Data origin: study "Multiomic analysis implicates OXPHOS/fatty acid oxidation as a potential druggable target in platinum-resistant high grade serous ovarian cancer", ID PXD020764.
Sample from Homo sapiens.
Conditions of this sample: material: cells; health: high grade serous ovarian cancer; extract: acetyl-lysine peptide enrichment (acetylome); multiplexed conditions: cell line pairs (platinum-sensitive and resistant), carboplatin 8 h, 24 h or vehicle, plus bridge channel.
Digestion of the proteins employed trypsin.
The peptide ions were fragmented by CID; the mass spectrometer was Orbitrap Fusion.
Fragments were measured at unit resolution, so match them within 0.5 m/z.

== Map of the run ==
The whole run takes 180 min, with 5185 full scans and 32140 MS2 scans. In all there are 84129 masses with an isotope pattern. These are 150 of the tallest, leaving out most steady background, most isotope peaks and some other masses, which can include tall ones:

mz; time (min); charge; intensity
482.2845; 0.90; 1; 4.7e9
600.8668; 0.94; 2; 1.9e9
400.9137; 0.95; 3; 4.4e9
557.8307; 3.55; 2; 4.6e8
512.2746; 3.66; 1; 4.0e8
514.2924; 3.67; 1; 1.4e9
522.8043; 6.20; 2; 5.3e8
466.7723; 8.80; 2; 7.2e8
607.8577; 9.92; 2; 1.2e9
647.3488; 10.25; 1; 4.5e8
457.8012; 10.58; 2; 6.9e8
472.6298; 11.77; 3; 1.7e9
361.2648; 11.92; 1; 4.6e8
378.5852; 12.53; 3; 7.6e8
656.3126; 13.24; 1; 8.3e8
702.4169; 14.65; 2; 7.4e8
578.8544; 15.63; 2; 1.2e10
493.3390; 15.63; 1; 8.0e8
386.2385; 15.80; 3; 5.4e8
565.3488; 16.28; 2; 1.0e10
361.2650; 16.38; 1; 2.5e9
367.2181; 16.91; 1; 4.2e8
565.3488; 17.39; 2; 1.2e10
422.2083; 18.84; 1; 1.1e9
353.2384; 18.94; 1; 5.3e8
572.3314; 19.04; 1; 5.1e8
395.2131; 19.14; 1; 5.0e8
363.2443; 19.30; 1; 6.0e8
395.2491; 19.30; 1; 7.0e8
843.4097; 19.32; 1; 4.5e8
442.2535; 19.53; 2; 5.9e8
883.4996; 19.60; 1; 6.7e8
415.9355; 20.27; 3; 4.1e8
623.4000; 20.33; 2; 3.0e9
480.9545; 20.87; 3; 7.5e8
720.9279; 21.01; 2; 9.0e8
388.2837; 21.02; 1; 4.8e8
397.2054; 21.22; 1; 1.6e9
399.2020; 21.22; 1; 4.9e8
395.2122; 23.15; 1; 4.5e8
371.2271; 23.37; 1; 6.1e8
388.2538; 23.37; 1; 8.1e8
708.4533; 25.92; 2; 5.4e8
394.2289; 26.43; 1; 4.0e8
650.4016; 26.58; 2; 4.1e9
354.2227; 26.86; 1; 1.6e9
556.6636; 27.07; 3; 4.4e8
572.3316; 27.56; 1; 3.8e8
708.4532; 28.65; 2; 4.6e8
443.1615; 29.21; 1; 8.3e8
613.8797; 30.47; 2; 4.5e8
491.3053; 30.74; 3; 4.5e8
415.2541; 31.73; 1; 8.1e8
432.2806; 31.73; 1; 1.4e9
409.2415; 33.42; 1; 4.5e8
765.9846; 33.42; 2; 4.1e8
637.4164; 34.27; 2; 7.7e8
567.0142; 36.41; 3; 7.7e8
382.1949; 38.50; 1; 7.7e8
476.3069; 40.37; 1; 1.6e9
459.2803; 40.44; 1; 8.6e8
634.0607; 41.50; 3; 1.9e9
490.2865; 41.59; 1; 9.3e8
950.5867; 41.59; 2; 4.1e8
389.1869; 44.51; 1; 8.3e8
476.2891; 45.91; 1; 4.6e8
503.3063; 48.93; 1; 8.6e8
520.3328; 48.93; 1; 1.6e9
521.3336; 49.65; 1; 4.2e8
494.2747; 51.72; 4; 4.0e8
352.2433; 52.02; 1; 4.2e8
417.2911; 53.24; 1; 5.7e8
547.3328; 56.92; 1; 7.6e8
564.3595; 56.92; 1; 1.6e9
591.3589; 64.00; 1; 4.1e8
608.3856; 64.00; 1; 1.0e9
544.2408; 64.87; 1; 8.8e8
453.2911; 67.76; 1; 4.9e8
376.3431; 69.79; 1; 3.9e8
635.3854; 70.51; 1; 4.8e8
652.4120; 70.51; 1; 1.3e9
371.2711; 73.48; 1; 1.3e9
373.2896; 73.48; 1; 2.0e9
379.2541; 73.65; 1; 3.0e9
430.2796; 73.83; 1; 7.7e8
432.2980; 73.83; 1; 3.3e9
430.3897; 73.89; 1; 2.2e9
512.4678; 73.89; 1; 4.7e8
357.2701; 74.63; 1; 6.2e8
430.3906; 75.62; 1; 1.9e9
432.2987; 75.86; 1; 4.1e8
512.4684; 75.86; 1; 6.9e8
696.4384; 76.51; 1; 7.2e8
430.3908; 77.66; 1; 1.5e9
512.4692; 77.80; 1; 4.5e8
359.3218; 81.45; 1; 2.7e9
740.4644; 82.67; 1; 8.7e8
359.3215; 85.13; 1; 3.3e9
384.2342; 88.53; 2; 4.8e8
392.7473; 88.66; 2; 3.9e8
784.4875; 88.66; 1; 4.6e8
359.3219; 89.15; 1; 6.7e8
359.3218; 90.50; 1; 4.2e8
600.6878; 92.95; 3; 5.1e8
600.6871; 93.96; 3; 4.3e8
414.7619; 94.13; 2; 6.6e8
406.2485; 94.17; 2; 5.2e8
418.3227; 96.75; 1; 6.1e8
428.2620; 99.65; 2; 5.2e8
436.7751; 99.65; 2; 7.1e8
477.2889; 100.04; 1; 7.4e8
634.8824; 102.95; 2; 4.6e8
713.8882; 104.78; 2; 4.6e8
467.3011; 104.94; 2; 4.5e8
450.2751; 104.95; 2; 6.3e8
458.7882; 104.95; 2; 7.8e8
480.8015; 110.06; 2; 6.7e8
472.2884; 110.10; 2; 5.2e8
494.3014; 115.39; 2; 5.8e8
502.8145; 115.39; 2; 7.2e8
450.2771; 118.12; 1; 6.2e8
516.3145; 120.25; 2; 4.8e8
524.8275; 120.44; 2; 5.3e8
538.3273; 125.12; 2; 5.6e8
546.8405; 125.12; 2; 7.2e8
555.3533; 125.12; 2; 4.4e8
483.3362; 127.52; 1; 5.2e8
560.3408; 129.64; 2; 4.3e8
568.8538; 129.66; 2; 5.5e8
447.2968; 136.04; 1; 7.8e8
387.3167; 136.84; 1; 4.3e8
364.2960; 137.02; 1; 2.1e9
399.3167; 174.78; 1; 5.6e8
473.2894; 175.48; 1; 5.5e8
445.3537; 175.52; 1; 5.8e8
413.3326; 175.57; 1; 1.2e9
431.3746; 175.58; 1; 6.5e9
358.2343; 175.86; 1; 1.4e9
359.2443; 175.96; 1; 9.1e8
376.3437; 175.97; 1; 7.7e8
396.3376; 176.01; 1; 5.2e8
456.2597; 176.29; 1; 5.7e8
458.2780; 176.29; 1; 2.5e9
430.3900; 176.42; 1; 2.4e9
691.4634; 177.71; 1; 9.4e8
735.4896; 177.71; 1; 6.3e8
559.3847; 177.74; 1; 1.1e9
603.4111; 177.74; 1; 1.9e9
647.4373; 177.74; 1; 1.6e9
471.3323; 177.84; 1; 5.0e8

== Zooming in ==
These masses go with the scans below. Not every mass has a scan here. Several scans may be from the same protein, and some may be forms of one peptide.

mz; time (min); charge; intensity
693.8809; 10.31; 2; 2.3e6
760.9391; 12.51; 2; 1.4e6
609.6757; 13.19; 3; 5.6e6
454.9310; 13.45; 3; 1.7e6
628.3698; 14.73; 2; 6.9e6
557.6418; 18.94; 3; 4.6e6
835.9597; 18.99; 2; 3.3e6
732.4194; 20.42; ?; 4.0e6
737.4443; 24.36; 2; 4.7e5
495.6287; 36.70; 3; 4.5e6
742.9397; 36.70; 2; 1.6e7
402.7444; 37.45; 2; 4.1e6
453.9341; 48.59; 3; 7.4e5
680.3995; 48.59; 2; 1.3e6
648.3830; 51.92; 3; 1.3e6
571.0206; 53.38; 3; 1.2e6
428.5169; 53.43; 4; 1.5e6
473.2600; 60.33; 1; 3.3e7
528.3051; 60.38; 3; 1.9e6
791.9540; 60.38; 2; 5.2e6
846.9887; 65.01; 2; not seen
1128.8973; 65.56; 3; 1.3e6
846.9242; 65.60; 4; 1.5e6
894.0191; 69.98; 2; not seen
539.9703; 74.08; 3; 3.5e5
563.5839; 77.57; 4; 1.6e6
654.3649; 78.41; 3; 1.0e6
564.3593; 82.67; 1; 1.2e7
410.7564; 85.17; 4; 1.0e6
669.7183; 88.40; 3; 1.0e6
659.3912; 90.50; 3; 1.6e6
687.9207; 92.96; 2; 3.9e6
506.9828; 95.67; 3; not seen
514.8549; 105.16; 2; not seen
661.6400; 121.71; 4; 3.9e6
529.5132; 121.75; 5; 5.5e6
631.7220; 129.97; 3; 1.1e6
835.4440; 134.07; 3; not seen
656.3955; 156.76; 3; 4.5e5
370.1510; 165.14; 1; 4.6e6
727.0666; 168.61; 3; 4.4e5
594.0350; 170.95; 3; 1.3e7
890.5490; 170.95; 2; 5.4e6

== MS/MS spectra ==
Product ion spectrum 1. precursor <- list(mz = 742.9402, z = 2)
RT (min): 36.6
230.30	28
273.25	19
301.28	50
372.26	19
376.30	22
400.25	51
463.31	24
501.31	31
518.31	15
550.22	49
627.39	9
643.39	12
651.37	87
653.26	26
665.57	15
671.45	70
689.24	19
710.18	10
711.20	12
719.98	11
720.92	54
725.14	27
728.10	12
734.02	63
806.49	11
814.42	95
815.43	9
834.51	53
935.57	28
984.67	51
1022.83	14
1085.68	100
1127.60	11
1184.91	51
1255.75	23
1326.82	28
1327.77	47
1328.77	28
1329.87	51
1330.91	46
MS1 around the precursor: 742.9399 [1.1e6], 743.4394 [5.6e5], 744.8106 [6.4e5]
Peptide call: (tmt)-AVTK(ac)YTSSK(tmt) - 99%
Ions assigned:
1085.68 y7
814.42 y5
651.37 y4
671.45 b4
734.02 p-H2O 2+
834.51 b5
984.67 y6
400.25 b2
301.28 b1
550.22 y3
501.31 b3
935.57 b6
463.31 y2
376.30 y1
273.25 a1
372.26 a2
806.49 a5
815.43 y5 isotope

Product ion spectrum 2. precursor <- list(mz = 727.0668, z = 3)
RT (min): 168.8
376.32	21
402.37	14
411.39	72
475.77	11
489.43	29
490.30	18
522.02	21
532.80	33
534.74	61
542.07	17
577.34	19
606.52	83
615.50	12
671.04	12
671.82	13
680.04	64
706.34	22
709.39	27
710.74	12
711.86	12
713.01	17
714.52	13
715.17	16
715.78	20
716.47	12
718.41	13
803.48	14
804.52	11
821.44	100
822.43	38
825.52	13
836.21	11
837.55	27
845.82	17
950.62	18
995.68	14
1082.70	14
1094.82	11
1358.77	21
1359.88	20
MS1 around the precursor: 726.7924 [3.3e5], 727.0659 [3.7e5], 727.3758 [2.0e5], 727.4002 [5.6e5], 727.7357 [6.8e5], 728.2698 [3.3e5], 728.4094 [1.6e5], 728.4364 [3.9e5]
Peptide call: unknown

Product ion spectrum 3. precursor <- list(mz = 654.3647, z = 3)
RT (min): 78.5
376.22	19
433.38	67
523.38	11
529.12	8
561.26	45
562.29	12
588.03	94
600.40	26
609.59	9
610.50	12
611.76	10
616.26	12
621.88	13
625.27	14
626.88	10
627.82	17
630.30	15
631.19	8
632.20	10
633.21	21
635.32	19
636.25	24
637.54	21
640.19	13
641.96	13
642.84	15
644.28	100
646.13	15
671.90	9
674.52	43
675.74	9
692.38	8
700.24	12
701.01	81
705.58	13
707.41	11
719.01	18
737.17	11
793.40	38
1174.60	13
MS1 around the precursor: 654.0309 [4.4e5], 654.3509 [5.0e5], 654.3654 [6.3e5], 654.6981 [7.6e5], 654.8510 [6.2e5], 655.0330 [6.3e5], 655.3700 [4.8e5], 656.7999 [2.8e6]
Peptide call: (tmt)-C(cam)LEEK(ac)NEILQGK(tmt) - 99%
Ions assigned:
644.28 b8 2+
588.03 b7 2+
701.01 b9 2+
433.38 y2
561.26 y3
674.52 y4
793.40 b11 2+
635.32 b8-H2O 2+
376.22 y1
1174.60 b7
562.29 y3 isotope
523.38 b6 2+
632.20 b3

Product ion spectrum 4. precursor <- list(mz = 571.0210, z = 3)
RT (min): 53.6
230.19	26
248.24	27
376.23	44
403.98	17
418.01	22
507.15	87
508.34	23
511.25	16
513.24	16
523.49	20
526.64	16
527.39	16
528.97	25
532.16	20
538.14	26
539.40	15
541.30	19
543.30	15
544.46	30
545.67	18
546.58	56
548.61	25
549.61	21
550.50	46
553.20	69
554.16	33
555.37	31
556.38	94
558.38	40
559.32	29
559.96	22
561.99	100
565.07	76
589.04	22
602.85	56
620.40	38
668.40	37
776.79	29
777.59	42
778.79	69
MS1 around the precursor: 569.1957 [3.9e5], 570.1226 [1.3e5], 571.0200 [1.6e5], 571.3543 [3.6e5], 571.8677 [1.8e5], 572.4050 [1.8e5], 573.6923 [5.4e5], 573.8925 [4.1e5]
Peptide call: (tmt)-RHTPLSK(ac)LMK(tmt) - 99%
Ions assigned:
507.15 y2
565.07 p-H2O 3+
546.58 b7 2+
602.85 b8 2+
376.23 y1
620.40 y3
668.40 b9 2+
544.46 y7 2+
508.34 y2 isotope
418.01 b5 2+
523.49 b2

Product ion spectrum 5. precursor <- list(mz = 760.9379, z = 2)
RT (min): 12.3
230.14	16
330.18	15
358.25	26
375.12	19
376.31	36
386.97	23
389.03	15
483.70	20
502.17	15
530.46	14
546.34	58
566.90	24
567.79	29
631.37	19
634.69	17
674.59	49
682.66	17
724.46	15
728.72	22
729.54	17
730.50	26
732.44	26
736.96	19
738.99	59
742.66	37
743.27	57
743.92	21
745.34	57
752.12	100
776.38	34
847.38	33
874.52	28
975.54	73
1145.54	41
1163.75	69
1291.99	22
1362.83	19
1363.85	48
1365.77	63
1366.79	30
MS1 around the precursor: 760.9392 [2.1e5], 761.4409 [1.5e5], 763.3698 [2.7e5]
Peptide call: (tmt)-QSTTEAQK(ac)K(tmt) - 99%
Ions assigned:
752.12 p-H2O 2+
975.54 y6
1163.75 y8
546.34 y2 or b3
745.34 y4
674.59 y3
1145.54 b8
376.31 y1
776.38 b5
847.38 b6
874.52 y5
358.25 b1
330.18 a1

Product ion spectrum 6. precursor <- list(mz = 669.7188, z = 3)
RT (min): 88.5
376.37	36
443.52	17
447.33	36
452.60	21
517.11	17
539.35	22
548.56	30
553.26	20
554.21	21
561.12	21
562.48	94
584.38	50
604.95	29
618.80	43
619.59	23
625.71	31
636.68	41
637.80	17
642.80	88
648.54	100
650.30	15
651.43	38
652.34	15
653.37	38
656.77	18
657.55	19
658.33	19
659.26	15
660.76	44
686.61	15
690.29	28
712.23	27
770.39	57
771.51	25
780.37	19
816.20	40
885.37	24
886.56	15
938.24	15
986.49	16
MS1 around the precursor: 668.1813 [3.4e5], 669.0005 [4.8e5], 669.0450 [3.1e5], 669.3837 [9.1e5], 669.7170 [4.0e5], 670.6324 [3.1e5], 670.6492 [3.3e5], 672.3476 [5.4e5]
Peptide call: (tmt)-NIWLETHIWHAK(tmt) with an M+1 precursor - 99%
Ions assigned:
562.48 b7 2+
770.39 y4
584.38 y3
618.80 b8 2+
816.20 b11 2+
376.37 y1
447.33 y2
625.71 y8 2+
712.23 b9 2+
771.51 y4 isotope
885.37 b5
780.37 b10 2+
986.49 b6
886.56 b5 isotope

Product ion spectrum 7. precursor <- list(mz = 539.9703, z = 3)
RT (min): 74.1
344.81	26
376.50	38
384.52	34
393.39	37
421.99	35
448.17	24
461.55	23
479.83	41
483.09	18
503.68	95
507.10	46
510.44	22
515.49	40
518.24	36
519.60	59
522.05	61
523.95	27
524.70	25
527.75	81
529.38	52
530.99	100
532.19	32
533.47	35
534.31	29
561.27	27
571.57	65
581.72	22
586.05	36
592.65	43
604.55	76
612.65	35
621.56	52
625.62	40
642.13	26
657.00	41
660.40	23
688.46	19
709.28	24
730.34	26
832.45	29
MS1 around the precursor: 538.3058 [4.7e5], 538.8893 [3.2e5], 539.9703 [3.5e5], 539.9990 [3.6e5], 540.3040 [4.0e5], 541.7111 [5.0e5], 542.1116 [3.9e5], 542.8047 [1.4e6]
Peptide call: (tmt)-REELSNVLAAMR - 95%
Ions assigned:
621.56 b9 2+
529.38 b7 2+
657.00 b10 2+
479.83 b6 2+
515.49 b2
586.05 b8 2+
561.27 y5
448.17 y4
660.40 y6

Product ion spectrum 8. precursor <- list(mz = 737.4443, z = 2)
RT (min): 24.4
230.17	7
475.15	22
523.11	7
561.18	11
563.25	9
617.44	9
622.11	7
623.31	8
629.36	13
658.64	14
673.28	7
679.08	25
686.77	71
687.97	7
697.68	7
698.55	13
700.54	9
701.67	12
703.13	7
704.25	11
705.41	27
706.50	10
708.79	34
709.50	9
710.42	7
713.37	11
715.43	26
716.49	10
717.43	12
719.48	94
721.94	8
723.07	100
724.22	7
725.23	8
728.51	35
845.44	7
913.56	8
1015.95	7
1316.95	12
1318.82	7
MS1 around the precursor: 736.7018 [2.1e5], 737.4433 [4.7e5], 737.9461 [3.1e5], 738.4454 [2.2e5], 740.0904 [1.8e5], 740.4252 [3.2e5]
Peptide call: (tmt)-GTAK(ac)ANVGAGK(tmt) - 90%
Ions assigned:
728.51 p-H2O 2+
629.36 b4
561.18 y4
700.54 b5
913.56 b7
845.44 y7

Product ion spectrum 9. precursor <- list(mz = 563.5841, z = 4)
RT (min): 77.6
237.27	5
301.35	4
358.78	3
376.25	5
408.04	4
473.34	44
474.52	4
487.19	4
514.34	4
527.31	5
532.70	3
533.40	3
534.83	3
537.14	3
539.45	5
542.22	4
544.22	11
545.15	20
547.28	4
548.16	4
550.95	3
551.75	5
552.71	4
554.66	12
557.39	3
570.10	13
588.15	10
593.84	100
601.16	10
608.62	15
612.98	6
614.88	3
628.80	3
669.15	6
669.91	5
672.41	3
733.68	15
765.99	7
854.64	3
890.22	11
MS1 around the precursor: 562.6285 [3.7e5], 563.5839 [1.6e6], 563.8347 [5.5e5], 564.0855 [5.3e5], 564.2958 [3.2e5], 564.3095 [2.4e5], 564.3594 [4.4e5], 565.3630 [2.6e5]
Peptide call: (tmt)-LHHVVVYFIQNQAPK(tmt) - 99%
Ions assigned:
593.84 b13 3+
473.34 y2
733.68 b10 2+
570.10 b12 3+
890.22 b13 2+
544.22 y3
588.15 y8 2+
612.98 b8 2+
376.25 y1
539.45 b7 2+
474.52 y2 isotope
514.34 y7 2+
358.78 b4 2+
672.41 y4
854.64 b12 2+

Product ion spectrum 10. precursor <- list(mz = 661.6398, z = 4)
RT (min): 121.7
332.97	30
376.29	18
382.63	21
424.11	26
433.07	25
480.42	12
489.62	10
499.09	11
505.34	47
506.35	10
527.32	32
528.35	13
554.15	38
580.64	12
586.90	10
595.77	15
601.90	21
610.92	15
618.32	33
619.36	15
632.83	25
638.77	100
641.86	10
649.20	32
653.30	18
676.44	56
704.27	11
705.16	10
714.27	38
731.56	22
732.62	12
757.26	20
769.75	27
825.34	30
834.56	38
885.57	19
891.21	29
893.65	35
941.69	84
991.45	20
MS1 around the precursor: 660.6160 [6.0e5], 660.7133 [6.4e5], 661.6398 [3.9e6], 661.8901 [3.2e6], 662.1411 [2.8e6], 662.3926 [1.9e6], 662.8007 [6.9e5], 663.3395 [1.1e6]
Peptide call: (tmt)-LLAHVTLELQHYHQLLEK(tmt) - 99%
Ions assigned:
638.77 b14 3+
676.44 b15 3+
505.34 y2
554.15 b8 2+
618.32 y3
649.20 y8 2+
527.32 b3
332.97 b4 2+
769.75 y10 2+
433.07 b6 2+
731.56 y4
376.29 y1
619.36 y3 isotope
595.77 b13 3+
528.35 b3 isotope
732.62 y4 isotope
506.35 y2 isotope

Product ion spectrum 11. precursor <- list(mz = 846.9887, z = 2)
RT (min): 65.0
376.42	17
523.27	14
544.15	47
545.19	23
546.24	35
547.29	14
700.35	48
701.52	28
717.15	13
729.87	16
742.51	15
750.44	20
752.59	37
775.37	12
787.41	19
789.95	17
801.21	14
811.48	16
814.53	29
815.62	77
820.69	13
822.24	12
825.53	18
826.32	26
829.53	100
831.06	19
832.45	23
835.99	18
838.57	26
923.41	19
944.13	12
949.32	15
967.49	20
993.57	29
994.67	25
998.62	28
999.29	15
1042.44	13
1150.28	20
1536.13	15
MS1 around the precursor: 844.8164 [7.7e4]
Peptide call: (tmt)-VAGQDGSVVQFK(tmt) - 90%
Ions assigned:
700.35 b5
993.57 y7
701.52 b5 isotope
826.32 b7-H2O
832.45 y5-NH3
750.44 y4
376.42 y1
523.27 y2
1042.44 b9

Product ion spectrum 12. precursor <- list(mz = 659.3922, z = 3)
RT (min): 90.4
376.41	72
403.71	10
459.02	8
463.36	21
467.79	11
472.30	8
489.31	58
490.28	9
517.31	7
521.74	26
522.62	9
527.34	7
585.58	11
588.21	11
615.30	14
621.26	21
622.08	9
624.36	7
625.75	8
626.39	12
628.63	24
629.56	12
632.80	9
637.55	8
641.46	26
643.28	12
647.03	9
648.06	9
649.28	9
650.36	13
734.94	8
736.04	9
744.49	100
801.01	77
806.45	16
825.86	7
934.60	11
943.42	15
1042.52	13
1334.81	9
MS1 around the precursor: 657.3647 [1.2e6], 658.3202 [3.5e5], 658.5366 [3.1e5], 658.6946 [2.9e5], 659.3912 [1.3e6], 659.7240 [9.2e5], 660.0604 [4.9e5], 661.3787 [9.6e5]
Against scan 11, this peptide measures about 283.19 Da heavier. The peaks in common include scan 11's b9 and y1. Moved by the same mass: scan 11's y2 to 806.45 (y4 here).
Peptide call: (tmt)-VAGQDGSVVQFK(ac)IK(tmt) - 90%
Ions assigned:
744.49 b12 2+
801.01 b13 2+
376.41 y1
489.31 y2
521.74 b9 2+
641.46 y3-H2O
463.36 b8-H2O 2+
806.45 y4
943.42 b8
650.36 b11-H2O 2+
1042.52 b9
934.60 y5
467.79 y5 2+
403.71 y4 2+
490.28 y2 isotope
517.31 y6 2+

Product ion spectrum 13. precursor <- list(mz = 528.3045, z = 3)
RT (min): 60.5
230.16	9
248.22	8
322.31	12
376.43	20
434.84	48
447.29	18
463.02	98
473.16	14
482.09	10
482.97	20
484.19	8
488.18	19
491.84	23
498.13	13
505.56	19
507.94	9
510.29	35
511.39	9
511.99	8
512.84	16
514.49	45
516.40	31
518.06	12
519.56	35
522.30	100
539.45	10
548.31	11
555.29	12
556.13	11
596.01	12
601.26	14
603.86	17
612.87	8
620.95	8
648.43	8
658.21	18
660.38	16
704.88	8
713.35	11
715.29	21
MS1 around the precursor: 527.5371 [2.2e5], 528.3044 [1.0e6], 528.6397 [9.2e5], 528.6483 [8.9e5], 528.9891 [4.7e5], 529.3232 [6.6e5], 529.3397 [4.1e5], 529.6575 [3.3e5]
Peptide call: (tmt)-TEPTGPK(ac)LEALR - 99%
Ions assigned:
522.30 p-H2O 3+
463.02 y8 2+
434.84 y7 2+
491.84 b7 2+
715.29 b5
488.18 y4
658.21 b4
603.86 b9-H2O 2+
601.26 y5
548.31 b8 2+
612.87 b9 2+
704.88 b11 2+
648.43 b10 2+

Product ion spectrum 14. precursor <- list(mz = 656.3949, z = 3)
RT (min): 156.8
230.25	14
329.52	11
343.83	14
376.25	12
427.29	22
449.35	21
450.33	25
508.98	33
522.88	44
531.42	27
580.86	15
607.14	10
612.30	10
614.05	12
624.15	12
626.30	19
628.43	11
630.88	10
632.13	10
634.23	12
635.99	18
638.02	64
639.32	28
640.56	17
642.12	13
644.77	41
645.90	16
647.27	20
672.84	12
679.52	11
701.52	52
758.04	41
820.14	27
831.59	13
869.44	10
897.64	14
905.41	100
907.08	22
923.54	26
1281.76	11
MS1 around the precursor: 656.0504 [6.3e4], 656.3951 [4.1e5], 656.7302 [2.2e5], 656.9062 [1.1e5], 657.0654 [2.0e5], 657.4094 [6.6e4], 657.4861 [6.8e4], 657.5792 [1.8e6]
Peptide call: (tmt)-VK(tmt)PNFPFLLFMR - 99%
Ions assigned:
701.52 b8 2+
522.88 b5 2+
758.04 b9 2+
644.77 b7 2+
820.14 y11 2+
923.54 y7
449.35 b4 2+
635.99 b7-H2O 2+
343.83 b2 2+
897.64 b4
831.59 b10 2+
679.52 y5
1281.76 y10

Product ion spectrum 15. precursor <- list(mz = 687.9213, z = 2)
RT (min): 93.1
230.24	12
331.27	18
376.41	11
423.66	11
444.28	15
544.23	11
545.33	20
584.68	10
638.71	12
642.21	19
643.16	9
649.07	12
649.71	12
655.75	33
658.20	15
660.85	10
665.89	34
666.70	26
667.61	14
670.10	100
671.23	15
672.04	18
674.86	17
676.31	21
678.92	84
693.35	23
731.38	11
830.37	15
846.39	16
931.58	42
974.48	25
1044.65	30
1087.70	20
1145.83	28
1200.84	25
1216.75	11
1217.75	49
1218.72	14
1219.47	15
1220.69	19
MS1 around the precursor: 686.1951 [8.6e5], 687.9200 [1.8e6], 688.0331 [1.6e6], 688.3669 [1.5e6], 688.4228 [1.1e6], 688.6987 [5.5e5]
Peptide call: (tmt)-TITMK(ac)QLLR - 99%
Ions assigned:
678.92 p-H2O 2+
931.58 y7
1044.65 y8
1200.84 b8
974.48 b6
676.31 b4
545.33 b3
1087.70 b7
331.27 b1
846.39 b5
830.37 y6
444.28 b2

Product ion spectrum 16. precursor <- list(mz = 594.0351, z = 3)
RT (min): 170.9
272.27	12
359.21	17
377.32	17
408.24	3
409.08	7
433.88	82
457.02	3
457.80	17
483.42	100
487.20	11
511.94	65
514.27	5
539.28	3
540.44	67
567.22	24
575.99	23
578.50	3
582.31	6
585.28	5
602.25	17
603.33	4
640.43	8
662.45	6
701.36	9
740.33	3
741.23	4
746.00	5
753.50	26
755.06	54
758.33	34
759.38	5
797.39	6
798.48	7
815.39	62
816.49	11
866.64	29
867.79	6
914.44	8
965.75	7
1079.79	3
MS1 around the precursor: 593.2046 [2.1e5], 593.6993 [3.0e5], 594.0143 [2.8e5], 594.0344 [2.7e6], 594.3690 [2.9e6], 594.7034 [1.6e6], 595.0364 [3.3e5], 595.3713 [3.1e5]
Peptide call: (tmt)-ALLLLLVGGVDQSPR - 99%
Ions assigned:
483.42 b7 2+
433.88 b6 2+
540.44 b9 2+
511.94 b8 2+
815.39 y8
755.06 b13 2+
758.33 y7
866.64 b6
753.50 b5
602.25 y5
359.21 y3
457.80 y9 2+
377.32 b5 2+
272.27 y2
816.49 y8 isotope
487.20 y4
701.36 y6
640.43 b4
914.44 y9
965.75 b7
797.39 y8-H2O
867.79 b6 isotope
759.38 y7 isotope
585.28 y5-NH3
746.00 b13-H2O 2+
514.27 y10 2+
603.33 y5 isotope
1079.79 b9
408.24 y8 2+

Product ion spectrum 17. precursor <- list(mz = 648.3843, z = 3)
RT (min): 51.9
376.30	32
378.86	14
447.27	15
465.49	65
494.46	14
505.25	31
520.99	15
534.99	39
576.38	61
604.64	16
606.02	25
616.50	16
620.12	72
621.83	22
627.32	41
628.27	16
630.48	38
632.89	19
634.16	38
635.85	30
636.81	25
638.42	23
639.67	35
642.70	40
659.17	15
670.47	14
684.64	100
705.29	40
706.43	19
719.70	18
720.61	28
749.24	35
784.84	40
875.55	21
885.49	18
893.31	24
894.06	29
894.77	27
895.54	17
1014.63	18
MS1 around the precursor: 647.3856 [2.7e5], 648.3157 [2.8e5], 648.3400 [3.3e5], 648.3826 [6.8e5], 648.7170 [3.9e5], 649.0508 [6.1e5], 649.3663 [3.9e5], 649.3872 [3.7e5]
Peptide call: (tmt)-RLQEIAQK(ac)EAEK(tmt) - 99%
Ions assigned:
684.64 b9 2+
620.12 b8 2+
576.38 y3
627.32 b3
784.84 b11 2+
642.70 p-H2O 3+
705.29 y4
534.99 b7 2+
376.30 y1
505.25 y2
875.55 y5
706.43 y4 isotope
719.70 b10 2+
628.27 b3 isotope
659.17 y9 2+
378.86 b4 2+

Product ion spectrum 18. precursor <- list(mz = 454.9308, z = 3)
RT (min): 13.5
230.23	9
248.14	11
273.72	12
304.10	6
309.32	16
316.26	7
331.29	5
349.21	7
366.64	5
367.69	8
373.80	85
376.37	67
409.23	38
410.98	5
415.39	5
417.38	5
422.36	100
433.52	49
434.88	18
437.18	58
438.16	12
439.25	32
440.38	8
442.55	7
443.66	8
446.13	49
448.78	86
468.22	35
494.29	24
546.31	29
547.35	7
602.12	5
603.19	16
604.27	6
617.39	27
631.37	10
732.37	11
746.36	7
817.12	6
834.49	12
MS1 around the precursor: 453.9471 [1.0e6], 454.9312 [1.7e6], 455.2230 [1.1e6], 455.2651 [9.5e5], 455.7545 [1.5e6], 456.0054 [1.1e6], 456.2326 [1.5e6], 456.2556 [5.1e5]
Peptide call: (tmt)-THYDAK(ac)K(tmt) - 99%
Ions assigned:
373.80 b4 2+
376.37 y1
409.23 b5 2+
468.22 b2
546.31 y2
617.39 y3
494.29 b6 2+
309.32 y3 2+
273.72 y2 2+
732.37 y4
631.37 b3
316.26 b3 2+
746.36 b4
547.35 y2 isotope
331.29 b1
366.64 y4 2+

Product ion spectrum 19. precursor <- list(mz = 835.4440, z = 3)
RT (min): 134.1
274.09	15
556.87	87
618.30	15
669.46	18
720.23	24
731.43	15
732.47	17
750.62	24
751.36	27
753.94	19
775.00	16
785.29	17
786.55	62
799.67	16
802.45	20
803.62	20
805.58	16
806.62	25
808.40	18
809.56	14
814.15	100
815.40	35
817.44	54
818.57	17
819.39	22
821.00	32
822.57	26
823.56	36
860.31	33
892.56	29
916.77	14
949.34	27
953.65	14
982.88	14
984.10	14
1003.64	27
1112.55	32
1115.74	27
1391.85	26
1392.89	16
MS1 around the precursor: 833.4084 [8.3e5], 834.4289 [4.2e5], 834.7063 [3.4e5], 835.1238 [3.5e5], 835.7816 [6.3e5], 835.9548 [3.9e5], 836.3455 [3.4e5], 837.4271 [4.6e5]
Peptide call: (tmt)-ASVMLEHDPQYAVILAFDVR with an M+1 precursor - 90%
Ions assigned:
556.87 b8 2+
786.55 b12 2+
815.40 y7-H2O
860.31 b6
1112.55 b8
892.56 b14 2+
1003.64 y9
751.36 b11 2+
949.34 b15 2+
1115.74 b18 2+
1391.85 y12
822.57 y14 2+
720.23 y6
753.94 y13 2+
669.46 b10 2+
1392.89 y12 isotope
618.30 b4
731.43 b5
274.09 y2

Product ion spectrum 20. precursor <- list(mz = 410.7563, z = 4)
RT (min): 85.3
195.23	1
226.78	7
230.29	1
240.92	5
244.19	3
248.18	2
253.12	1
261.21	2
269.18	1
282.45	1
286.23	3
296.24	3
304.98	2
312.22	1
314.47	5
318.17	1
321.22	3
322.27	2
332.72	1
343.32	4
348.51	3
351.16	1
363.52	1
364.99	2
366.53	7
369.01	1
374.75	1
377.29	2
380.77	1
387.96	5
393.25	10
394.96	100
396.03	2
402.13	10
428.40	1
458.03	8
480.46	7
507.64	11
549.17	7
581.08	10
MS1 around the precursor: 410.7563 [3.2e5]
Peptide call: (tmt)-LHM(ox)VLRPFLLR - 90%
Ions assigned:
507.64 y8 2+
581.08 y9 2+
458.03 y7 2+
480.46 b2
343.32 b1

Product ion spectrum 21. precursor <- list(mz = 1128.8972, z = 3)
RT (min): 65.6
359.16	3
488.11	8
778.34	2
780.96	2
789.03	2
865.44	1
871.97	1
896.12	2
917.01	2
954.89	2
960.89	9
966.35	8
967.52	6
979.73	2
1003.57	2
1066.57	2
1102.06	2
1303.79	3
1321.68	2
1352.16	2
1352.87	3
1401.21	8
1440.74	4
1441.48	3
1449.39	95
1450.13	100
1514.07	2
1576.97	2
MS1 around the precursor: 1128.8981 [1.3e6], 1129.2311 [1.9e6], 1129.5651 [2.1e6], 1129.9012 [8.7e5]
Peptide call: (ac)-SSAAEPPPPPPPESAPSK(ac)PAASIASGGSNSSNK(tmt) - 90%
Ions assigned:
1449.39 y28 2+
960.89 y28-H2O 3+ or y28-NH3 3+
1401.21 y27 2+
488.11 b5
966.35 y18 2+
359.16 b4
1303.79 y25 2+
1514.07 y29 2+
1576.97 y15
1066.57 y9
865.44 y6

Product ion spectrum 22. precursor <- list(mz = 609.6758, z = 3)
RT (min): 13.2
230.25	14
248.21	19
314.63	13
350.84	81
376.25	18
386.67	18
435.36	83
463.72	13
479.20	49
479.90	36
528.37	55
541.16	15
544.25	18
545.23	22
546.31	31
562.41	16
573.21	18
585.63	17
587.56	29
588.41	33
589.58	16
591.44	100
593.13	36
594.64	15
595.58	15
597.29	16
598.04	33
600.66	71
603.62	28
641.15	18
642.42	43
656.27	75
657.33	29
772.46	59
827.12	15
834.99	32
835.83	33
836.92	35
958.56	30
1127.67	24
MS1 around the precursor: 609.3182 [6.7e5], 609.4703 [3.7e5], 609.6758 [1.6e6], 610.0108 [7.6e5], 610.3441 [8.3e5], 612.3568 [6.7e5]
Peptide call: (tmt)-RAAGDGGSGPPEK(ac)K(tmt) - 99%
Ions assigned:
435.36 y5 2+
350.84 b5 2+
772.46 y4
528.37 b3 or b10 2+
479.90 b9 2+
546.31 y2
958.56 b9
603.62 p-H2O 3+
1127.67 y9
386.67 y4 2+
376.25 y1
463.72 y6 2+

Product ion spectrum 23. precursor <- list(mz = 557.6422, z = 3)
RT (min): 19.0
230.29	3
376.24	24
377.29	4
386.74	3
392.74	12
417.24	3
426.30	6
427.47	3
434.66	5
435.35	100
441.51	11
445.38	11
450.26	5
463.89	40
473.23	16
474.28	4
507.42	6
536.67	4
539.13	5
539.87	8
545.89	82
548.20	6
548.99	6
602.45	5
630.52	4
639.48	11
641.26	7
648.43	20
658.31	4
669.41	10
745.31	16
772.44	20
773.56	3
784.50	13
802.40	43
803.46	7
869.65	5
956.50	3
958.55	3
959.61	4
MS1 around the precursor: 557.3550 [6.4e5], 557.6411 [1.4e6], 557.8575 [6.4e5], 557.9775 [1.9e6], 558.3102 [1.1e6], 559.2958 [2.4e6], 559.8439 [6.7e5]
Against scan 22, the neutral mass is about 156.10 Da lighter. Shared peaks include that scan's y1, y4, y4 2+, y5 2+ and y6 2+. Shifted by that mass: that scan's b9 to 802.40 (b8 here).
Peptide call: (tmt)-AAGDGGSGPPEK(ac)K(tmt) - 99%
Ions assigned:
435.35 y5 2+
802.40 b8
463.89 y6 2+
376.24 y1
772.44 y4
648.43 b12 2+
745.31 b7
392.74 b8-H2O 2+
639.48 b12-H2O 2+
803.46 b8 isotope
507.42 y7 2+
450.26 b9 2+
377.29 y1 isotope
658.31 b6
773.56 y4 isotope
386.74 y4 2+

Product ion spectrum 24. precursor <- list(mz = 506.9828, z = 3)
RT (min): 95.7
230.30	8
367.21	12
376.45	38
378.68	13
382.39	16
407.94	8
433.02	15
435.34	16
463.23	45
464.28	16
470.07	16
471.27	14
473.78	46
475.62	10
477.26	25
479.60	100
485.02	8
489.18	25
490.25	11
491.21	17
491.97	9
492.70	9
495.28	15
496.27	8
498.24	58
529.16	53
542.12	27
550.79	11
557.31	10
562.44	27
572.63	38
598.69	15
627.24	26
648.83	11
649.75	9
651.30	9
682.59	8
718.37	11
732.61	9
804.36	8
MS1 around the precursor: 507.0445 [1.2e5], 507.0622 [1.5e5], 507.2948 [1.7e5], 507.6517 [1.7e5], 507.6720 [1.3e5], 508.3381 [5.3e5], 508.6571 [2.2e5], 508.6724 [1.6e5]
Peptide call: (tmt)-AMELLK(ac)VSK(tmt) - 85%
Ions assigned:
479.60 b6 2+
529.16 b7 2+
463.23 y2
572.63 b8 2+
376.45 y1
562.44 y3
464.28 y2 isotope
367.21 y4 2+
732.61 y4

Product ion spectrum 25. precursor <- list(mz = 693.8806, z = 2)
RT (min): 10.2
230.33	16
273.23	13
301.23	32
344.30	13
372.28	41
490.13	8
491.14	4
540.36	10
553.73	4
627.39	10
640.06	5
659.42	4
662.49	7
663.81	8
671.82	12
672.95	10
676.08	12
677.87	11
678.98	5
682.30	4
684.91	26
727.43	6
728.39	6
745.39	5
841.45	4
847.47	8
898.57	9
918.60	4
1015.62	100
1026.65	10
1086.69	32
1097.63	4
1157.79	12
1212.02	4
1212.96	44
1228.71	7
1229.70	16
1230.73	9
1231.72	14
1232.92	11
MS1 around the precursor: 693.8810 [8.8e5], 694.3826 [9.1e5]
Peptide call: (tmt)-AAPASTK(ac)QADR - 99%
Ions assigned:
1015.62 y9
372.28 b2
1086.69 y10
301.23 b1
684.91 p-H2O 2+
273.23 a1
344.30 a2
1026.65 b8
540.36 b4
627.39 b5
898.57 b7
847.47 y7
1097.63 b9
918.60 y8
659.42 y5

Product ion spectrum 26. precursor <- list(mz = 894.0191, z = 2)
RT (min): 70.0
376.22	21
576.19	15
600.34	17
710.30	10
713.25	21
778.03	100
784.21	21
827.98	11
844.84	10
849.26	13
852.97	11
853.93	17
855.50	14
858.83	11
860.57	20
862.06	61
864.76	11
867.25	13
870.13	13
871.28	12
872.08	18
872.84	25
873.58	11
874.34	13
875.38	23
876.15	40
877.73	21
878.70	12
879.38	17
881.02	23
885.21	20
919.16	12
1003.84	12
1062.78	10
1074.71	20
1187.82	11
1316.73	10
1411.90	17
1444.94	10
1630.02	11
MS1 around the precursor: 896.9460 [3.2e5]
Relative to scan 17, the neutral mass is about 156.11 Da lighter. The peaks in common include that scan's y1, y3 and y5.
Peptide call: (tmt)-LQEIAQK(ac)EAEK(tmt) - 99%
Ions assigned:
875.38 y5
784.21 b5
713.25 b4
376.22 y1
1074.71 y7
885.21 p-H2O 2+
600.34 b3
1411.90 b10
576.19 y3
1187.82 y8
1444.94 y10
1316.73 y9

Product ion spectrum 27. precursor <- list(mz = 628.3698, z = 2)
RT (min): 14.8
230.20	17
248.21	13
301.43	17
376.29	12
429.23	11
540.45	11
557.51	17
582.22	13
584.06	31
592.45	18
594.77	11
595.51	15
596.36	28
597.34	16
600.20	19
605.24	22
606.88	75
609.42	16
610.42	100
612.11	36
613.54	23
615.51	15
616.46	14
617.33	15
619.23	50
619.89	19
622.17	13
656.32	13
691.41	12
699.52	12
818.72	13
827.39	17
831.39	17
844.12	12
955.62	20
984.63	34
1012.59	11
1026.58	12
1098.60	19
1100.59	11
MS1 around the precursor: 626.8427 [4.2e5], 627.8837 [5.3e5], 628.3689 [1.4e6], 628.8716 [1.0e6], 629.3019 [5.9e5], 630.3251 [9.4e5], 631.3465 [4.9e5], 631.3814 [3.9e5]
Peptide call: (tmt)-AQGAVTGK(ac)PR - 99%
Ions assigned:
619.23 p-H2O 2+
984.63 b8
955.62 y9
600.20 y5
557.51 b4
301.43 b1
827.39 y8
656.32 b5
699.52 y6
540.45 b4-NH3
429.23 b2

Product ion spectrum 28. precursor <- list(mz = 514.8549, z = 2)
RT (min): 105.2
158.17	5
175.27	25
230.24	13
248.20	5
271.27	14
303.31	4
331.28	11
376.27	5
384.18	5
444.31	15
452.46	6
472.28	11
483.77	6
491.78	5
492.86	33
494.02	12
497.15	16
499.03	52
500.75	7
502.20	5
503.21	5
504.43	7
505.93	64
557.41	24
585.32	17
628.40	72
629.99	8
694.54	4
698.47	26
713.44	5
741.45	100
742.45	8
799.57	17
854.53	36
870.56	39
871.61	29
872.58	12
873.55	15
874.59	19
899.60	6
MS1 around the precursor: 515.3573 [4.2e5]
Peptide call: (tmt)-TLLAILR - 90%
Ions assigned:
741.45 b5
628.40 b4
505.93 p-H2O 2+
854.53 b6
698.47 y6
175.27 y1
557.41 b3
585.32 y5
444.31 b2
331.28 b1
472.28 y4
742.45 b5 isotope
713.44 a5
158.17 y1-NH3
384.18 y3-NH3
303.31 a1

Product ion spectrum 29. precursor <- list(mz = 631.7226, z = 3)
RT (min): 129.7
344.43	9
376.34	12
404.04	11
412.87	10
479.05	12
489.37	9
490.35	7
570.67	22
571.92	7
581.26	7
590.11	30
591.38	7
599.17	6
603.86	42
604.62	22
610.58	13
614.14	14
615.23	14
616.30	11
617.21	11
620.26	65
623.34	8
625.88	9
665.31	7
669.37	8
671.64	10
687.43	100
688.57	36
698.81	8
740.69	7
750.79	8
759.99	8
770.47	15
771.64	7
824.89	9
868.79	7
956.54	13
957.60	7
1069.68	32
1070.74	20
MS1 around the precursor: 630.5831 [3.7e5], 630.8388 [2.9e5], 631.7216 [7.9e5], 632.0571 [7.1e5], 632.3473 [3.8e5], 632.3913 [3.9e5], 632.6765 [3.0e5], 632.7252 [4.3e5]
Peptide call: (tmt)-QLWIWLHPTLK(tmt) - 99%
Ions assigned:
687.43 y4
603.86 b7 2+
688.57 y4 isotope
1069.68 b6
1070.74 b6 isotope
770.47 b4
956.54 b5
376.34 y1
479.05 b5 2+
412.87 y5 2+
344.43 y4 2+
489.37 y2
625.88 p-H2O 3+
669.37 y4-H2O
771.64 b4 isotope
957.60 b5 isotope

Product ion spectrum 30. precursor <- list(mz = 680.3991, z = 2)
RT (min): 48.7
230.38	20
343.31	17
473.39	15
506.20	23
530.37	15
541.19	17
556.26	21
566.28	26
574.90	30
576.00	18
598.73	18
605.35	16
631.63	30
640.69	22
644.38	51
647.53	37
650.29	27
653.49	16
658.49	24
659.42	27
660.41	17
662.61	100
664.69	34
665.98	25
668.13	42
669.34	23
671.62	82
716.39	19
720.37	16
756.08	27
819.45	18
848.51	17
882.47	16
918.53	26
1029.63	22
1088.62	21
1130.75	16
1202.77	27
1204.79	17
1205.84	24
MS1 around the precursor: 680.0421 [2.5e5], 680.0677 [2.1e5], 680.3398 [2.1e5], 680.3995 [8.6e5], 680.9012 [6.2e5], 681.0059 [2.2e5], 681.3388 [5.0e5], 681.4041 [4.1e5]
Peptide call: (tmt)-TFNQVVK(ac)PR - 98%
Ions assigned:
671.62 p-H2O 2+
918.53 b6
1029.63 y8
1088.62 b7
819.45 b5
541.19 y4
720.37 b4
882.47 y7

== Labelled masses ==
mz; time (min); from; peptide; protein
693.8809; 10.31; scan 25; (tmt)-AAPASTK(ac)QADR; NUMA1
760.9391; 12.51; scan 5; (tmt)-QSTTEAQK(ac)K(tmt); NUMA1
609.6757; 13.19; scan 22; (tmt)-RAAGDGGSGPPEK(ac)K(tmt); RNF40
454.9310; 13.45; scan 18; (tmt)-THYDAK(ac)K(tmt); NUMA1 (or a close relative)
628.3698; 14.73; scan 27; (tmt)-AQGAVTGK(ac)PR; XRCC1
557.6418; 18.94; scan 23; (tmt)-AAGDGGSGPPEK(ac)K(tmt); RNF40
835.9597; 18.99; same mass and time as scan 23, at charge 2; (tmt)-AAGDGGSGPPEK(ac)K(tmt); RNF40
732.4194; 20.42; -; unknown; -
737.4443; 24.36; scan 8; (tmt)-GTAK(ac)ANVGAGK(tmt); RPS24
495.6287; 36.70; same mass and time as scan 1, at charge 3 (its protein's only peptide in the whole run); (tmt)-AVTK(ac)YTSSK(tmt); H2BC4 (or a close relative) (rests on one peptide)
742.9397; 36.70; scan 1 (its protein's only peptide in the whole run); (tmt)-AVTK(ac)YTSSK(tmt); H2BC4 (or a close relative) (rests on one peptide)
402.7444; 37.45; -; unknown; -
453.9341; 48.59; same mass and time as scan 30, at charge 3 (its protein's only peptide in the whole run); (tmt)-TFNQVVK(ac)PR; GPKOW (rests on one peptide)
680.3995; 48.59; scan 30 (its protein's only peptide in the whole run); (tmt)-TFNQVVK(ac)PR; GPKOW (rests on one peptide)
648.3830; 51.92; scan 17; (tmt)-RLQEIAQK(ac)EAEK(tmt); POP1
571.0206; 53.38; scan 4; (tmt)-RHTPLSK(ac)LMK(tmt); SUMO3 (or a close relative)
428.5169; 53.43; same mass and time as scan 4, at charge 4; (tmt)-RHTPLSK(ac)LMK(tmt); SUMO3 (or a close relative)
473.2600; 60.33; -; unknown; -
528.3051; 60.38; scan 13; (tmt)-TEPTGPK(ac)LEALR; NUMA1
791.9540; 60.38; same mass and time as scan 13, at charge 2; (tmt)-TEPTGPK(ac)LEALR; NUMA1
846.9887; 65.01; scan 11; (tmt)-VAGQDGSVVQFK(tmt); SUMO3 (or a close relative)
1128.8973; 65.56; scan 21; (ac)-SSAAEPPPPPPPESAPSK(ac)PAASIASGGSNSSNK(tmt); SMARCA5
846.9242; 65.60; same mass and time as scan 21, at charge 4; (ac)-SSAAEPPPPPPPESAPSK(ac)PAASIASGGSNSSNK(tmt); SMARCA5
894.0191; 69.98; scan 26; (tmt)-LQEIAQK(ac)EAEK(tmt); POP1
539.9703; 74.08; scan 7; (tmt)-REELSNVLAAMR; RPL36
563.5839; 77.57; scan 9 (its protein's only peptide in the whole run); (tmt)-LHHVVVYFIQNQAPK(tmt); USP25 (rests on one peptide)
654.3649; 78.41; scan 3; (tmt)-C(cam)LEEK(ac)NEILQGK(tmt); NUMA1
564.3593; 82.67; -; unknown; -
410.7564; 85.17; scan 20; (tmt)-LHM(ox)VLRPFLLR; SMARCA5
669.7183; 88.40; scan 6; (tmt)-NIWLETHIWHAK(tmt) with an M+1 precursor; POP1
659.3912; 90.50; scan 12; (tmt)-VAGQDGSVVQFK(ac)IK(tmt); SUMO3 (or a close relative)
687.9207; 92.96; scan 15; (tmt)-TITMK(ac)QLLR; BCAT2
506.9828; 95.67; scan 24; (tmt)-AMELLK(ac)VSK(tmt); RPL36
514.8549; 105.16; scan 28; (tmt)-TLLAILR; MCM7 (or a close relative)
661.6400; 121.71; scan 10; (tmt)-LLAHVTLELQHYHQLLEK(tmt); MARS1
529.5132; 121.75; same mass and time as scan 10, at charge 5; (tmt)-LLAHVTLELQHYHQLLEK(tmt); MARS1
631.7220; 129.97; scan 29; (tmt)-QLWIWLHPTLK(tmt); POP1
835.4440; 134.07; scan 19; (tmt)-ASVMLEHDPQYAVILAFDVR with an M+1 precursor; EIF5B
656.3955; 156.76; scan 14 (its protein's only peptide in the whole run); (tmt)-VK(tmt)PNFPFLLFMR; GPATCH8 (rests on one peptide)
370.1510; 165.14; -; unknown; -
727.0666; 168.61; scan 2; unknown; -
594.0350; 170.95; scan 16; (tmt)-ALLLLLVGGVDQSPR; MCM7
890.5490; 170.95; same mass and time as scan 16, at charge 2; (tmt)-ALLLLLVGGVDQSPR; MCM7

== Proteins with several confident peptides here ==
- Scans 3, 5, 13, 18 and 25: 5 peptides of Nuclear mitotic apparatus protein 1 (NUMA1, Q14980). These scans cover residues 375-386, 1115-1126, 1619-1625 and 2025-2044 of its 2115 residues. 1 of the peptides could also come from a close relative.
- Scans 4, 11 and 12: 3 peptides of Small ubiquitin-related modifier 3 (SUMO3, P55854). These scans cover residues 21-44 of its 103 residues. Each could also come from a close relative.
- Scans 6, 17, 26 and 29: 4 peptides of Ribonucleases P/MRP protein subunit POP1 (POP1, Q99575). These scans cover residues 154-165, 199-210 and 326-336 of its 1024 residues.
- Scans 7 and 24: 2 peptides of Large ribosomal subunit protein eL36 (RPL36, Q9Y3U8). These scans cover residues 57-65 and 87-98 of its 105 residues.
- Scans 16 and 28: 2 peptides of DNA replication licensing factor MCM7 (MCM7, P33993). These scans cover residues 353-367 and 605-611 of its 719 residues. 1 of the peptides could also come from a close relative.
- Scans 20 and 21: 2 peptides of SWI/SNF-related matrix-associated actin-dependent regulator of chromatin subfamily A member 5 (SMARCA5, O60264). These scans cover residues 2-34 and 384-394 of its 1052 residues.
- Scans 22 and 23: 2 peptides of E3 ubiquitin-protein ligase BRE1B (RNF40, O75150). These scans cover residues 8-21 of its 1001 residues.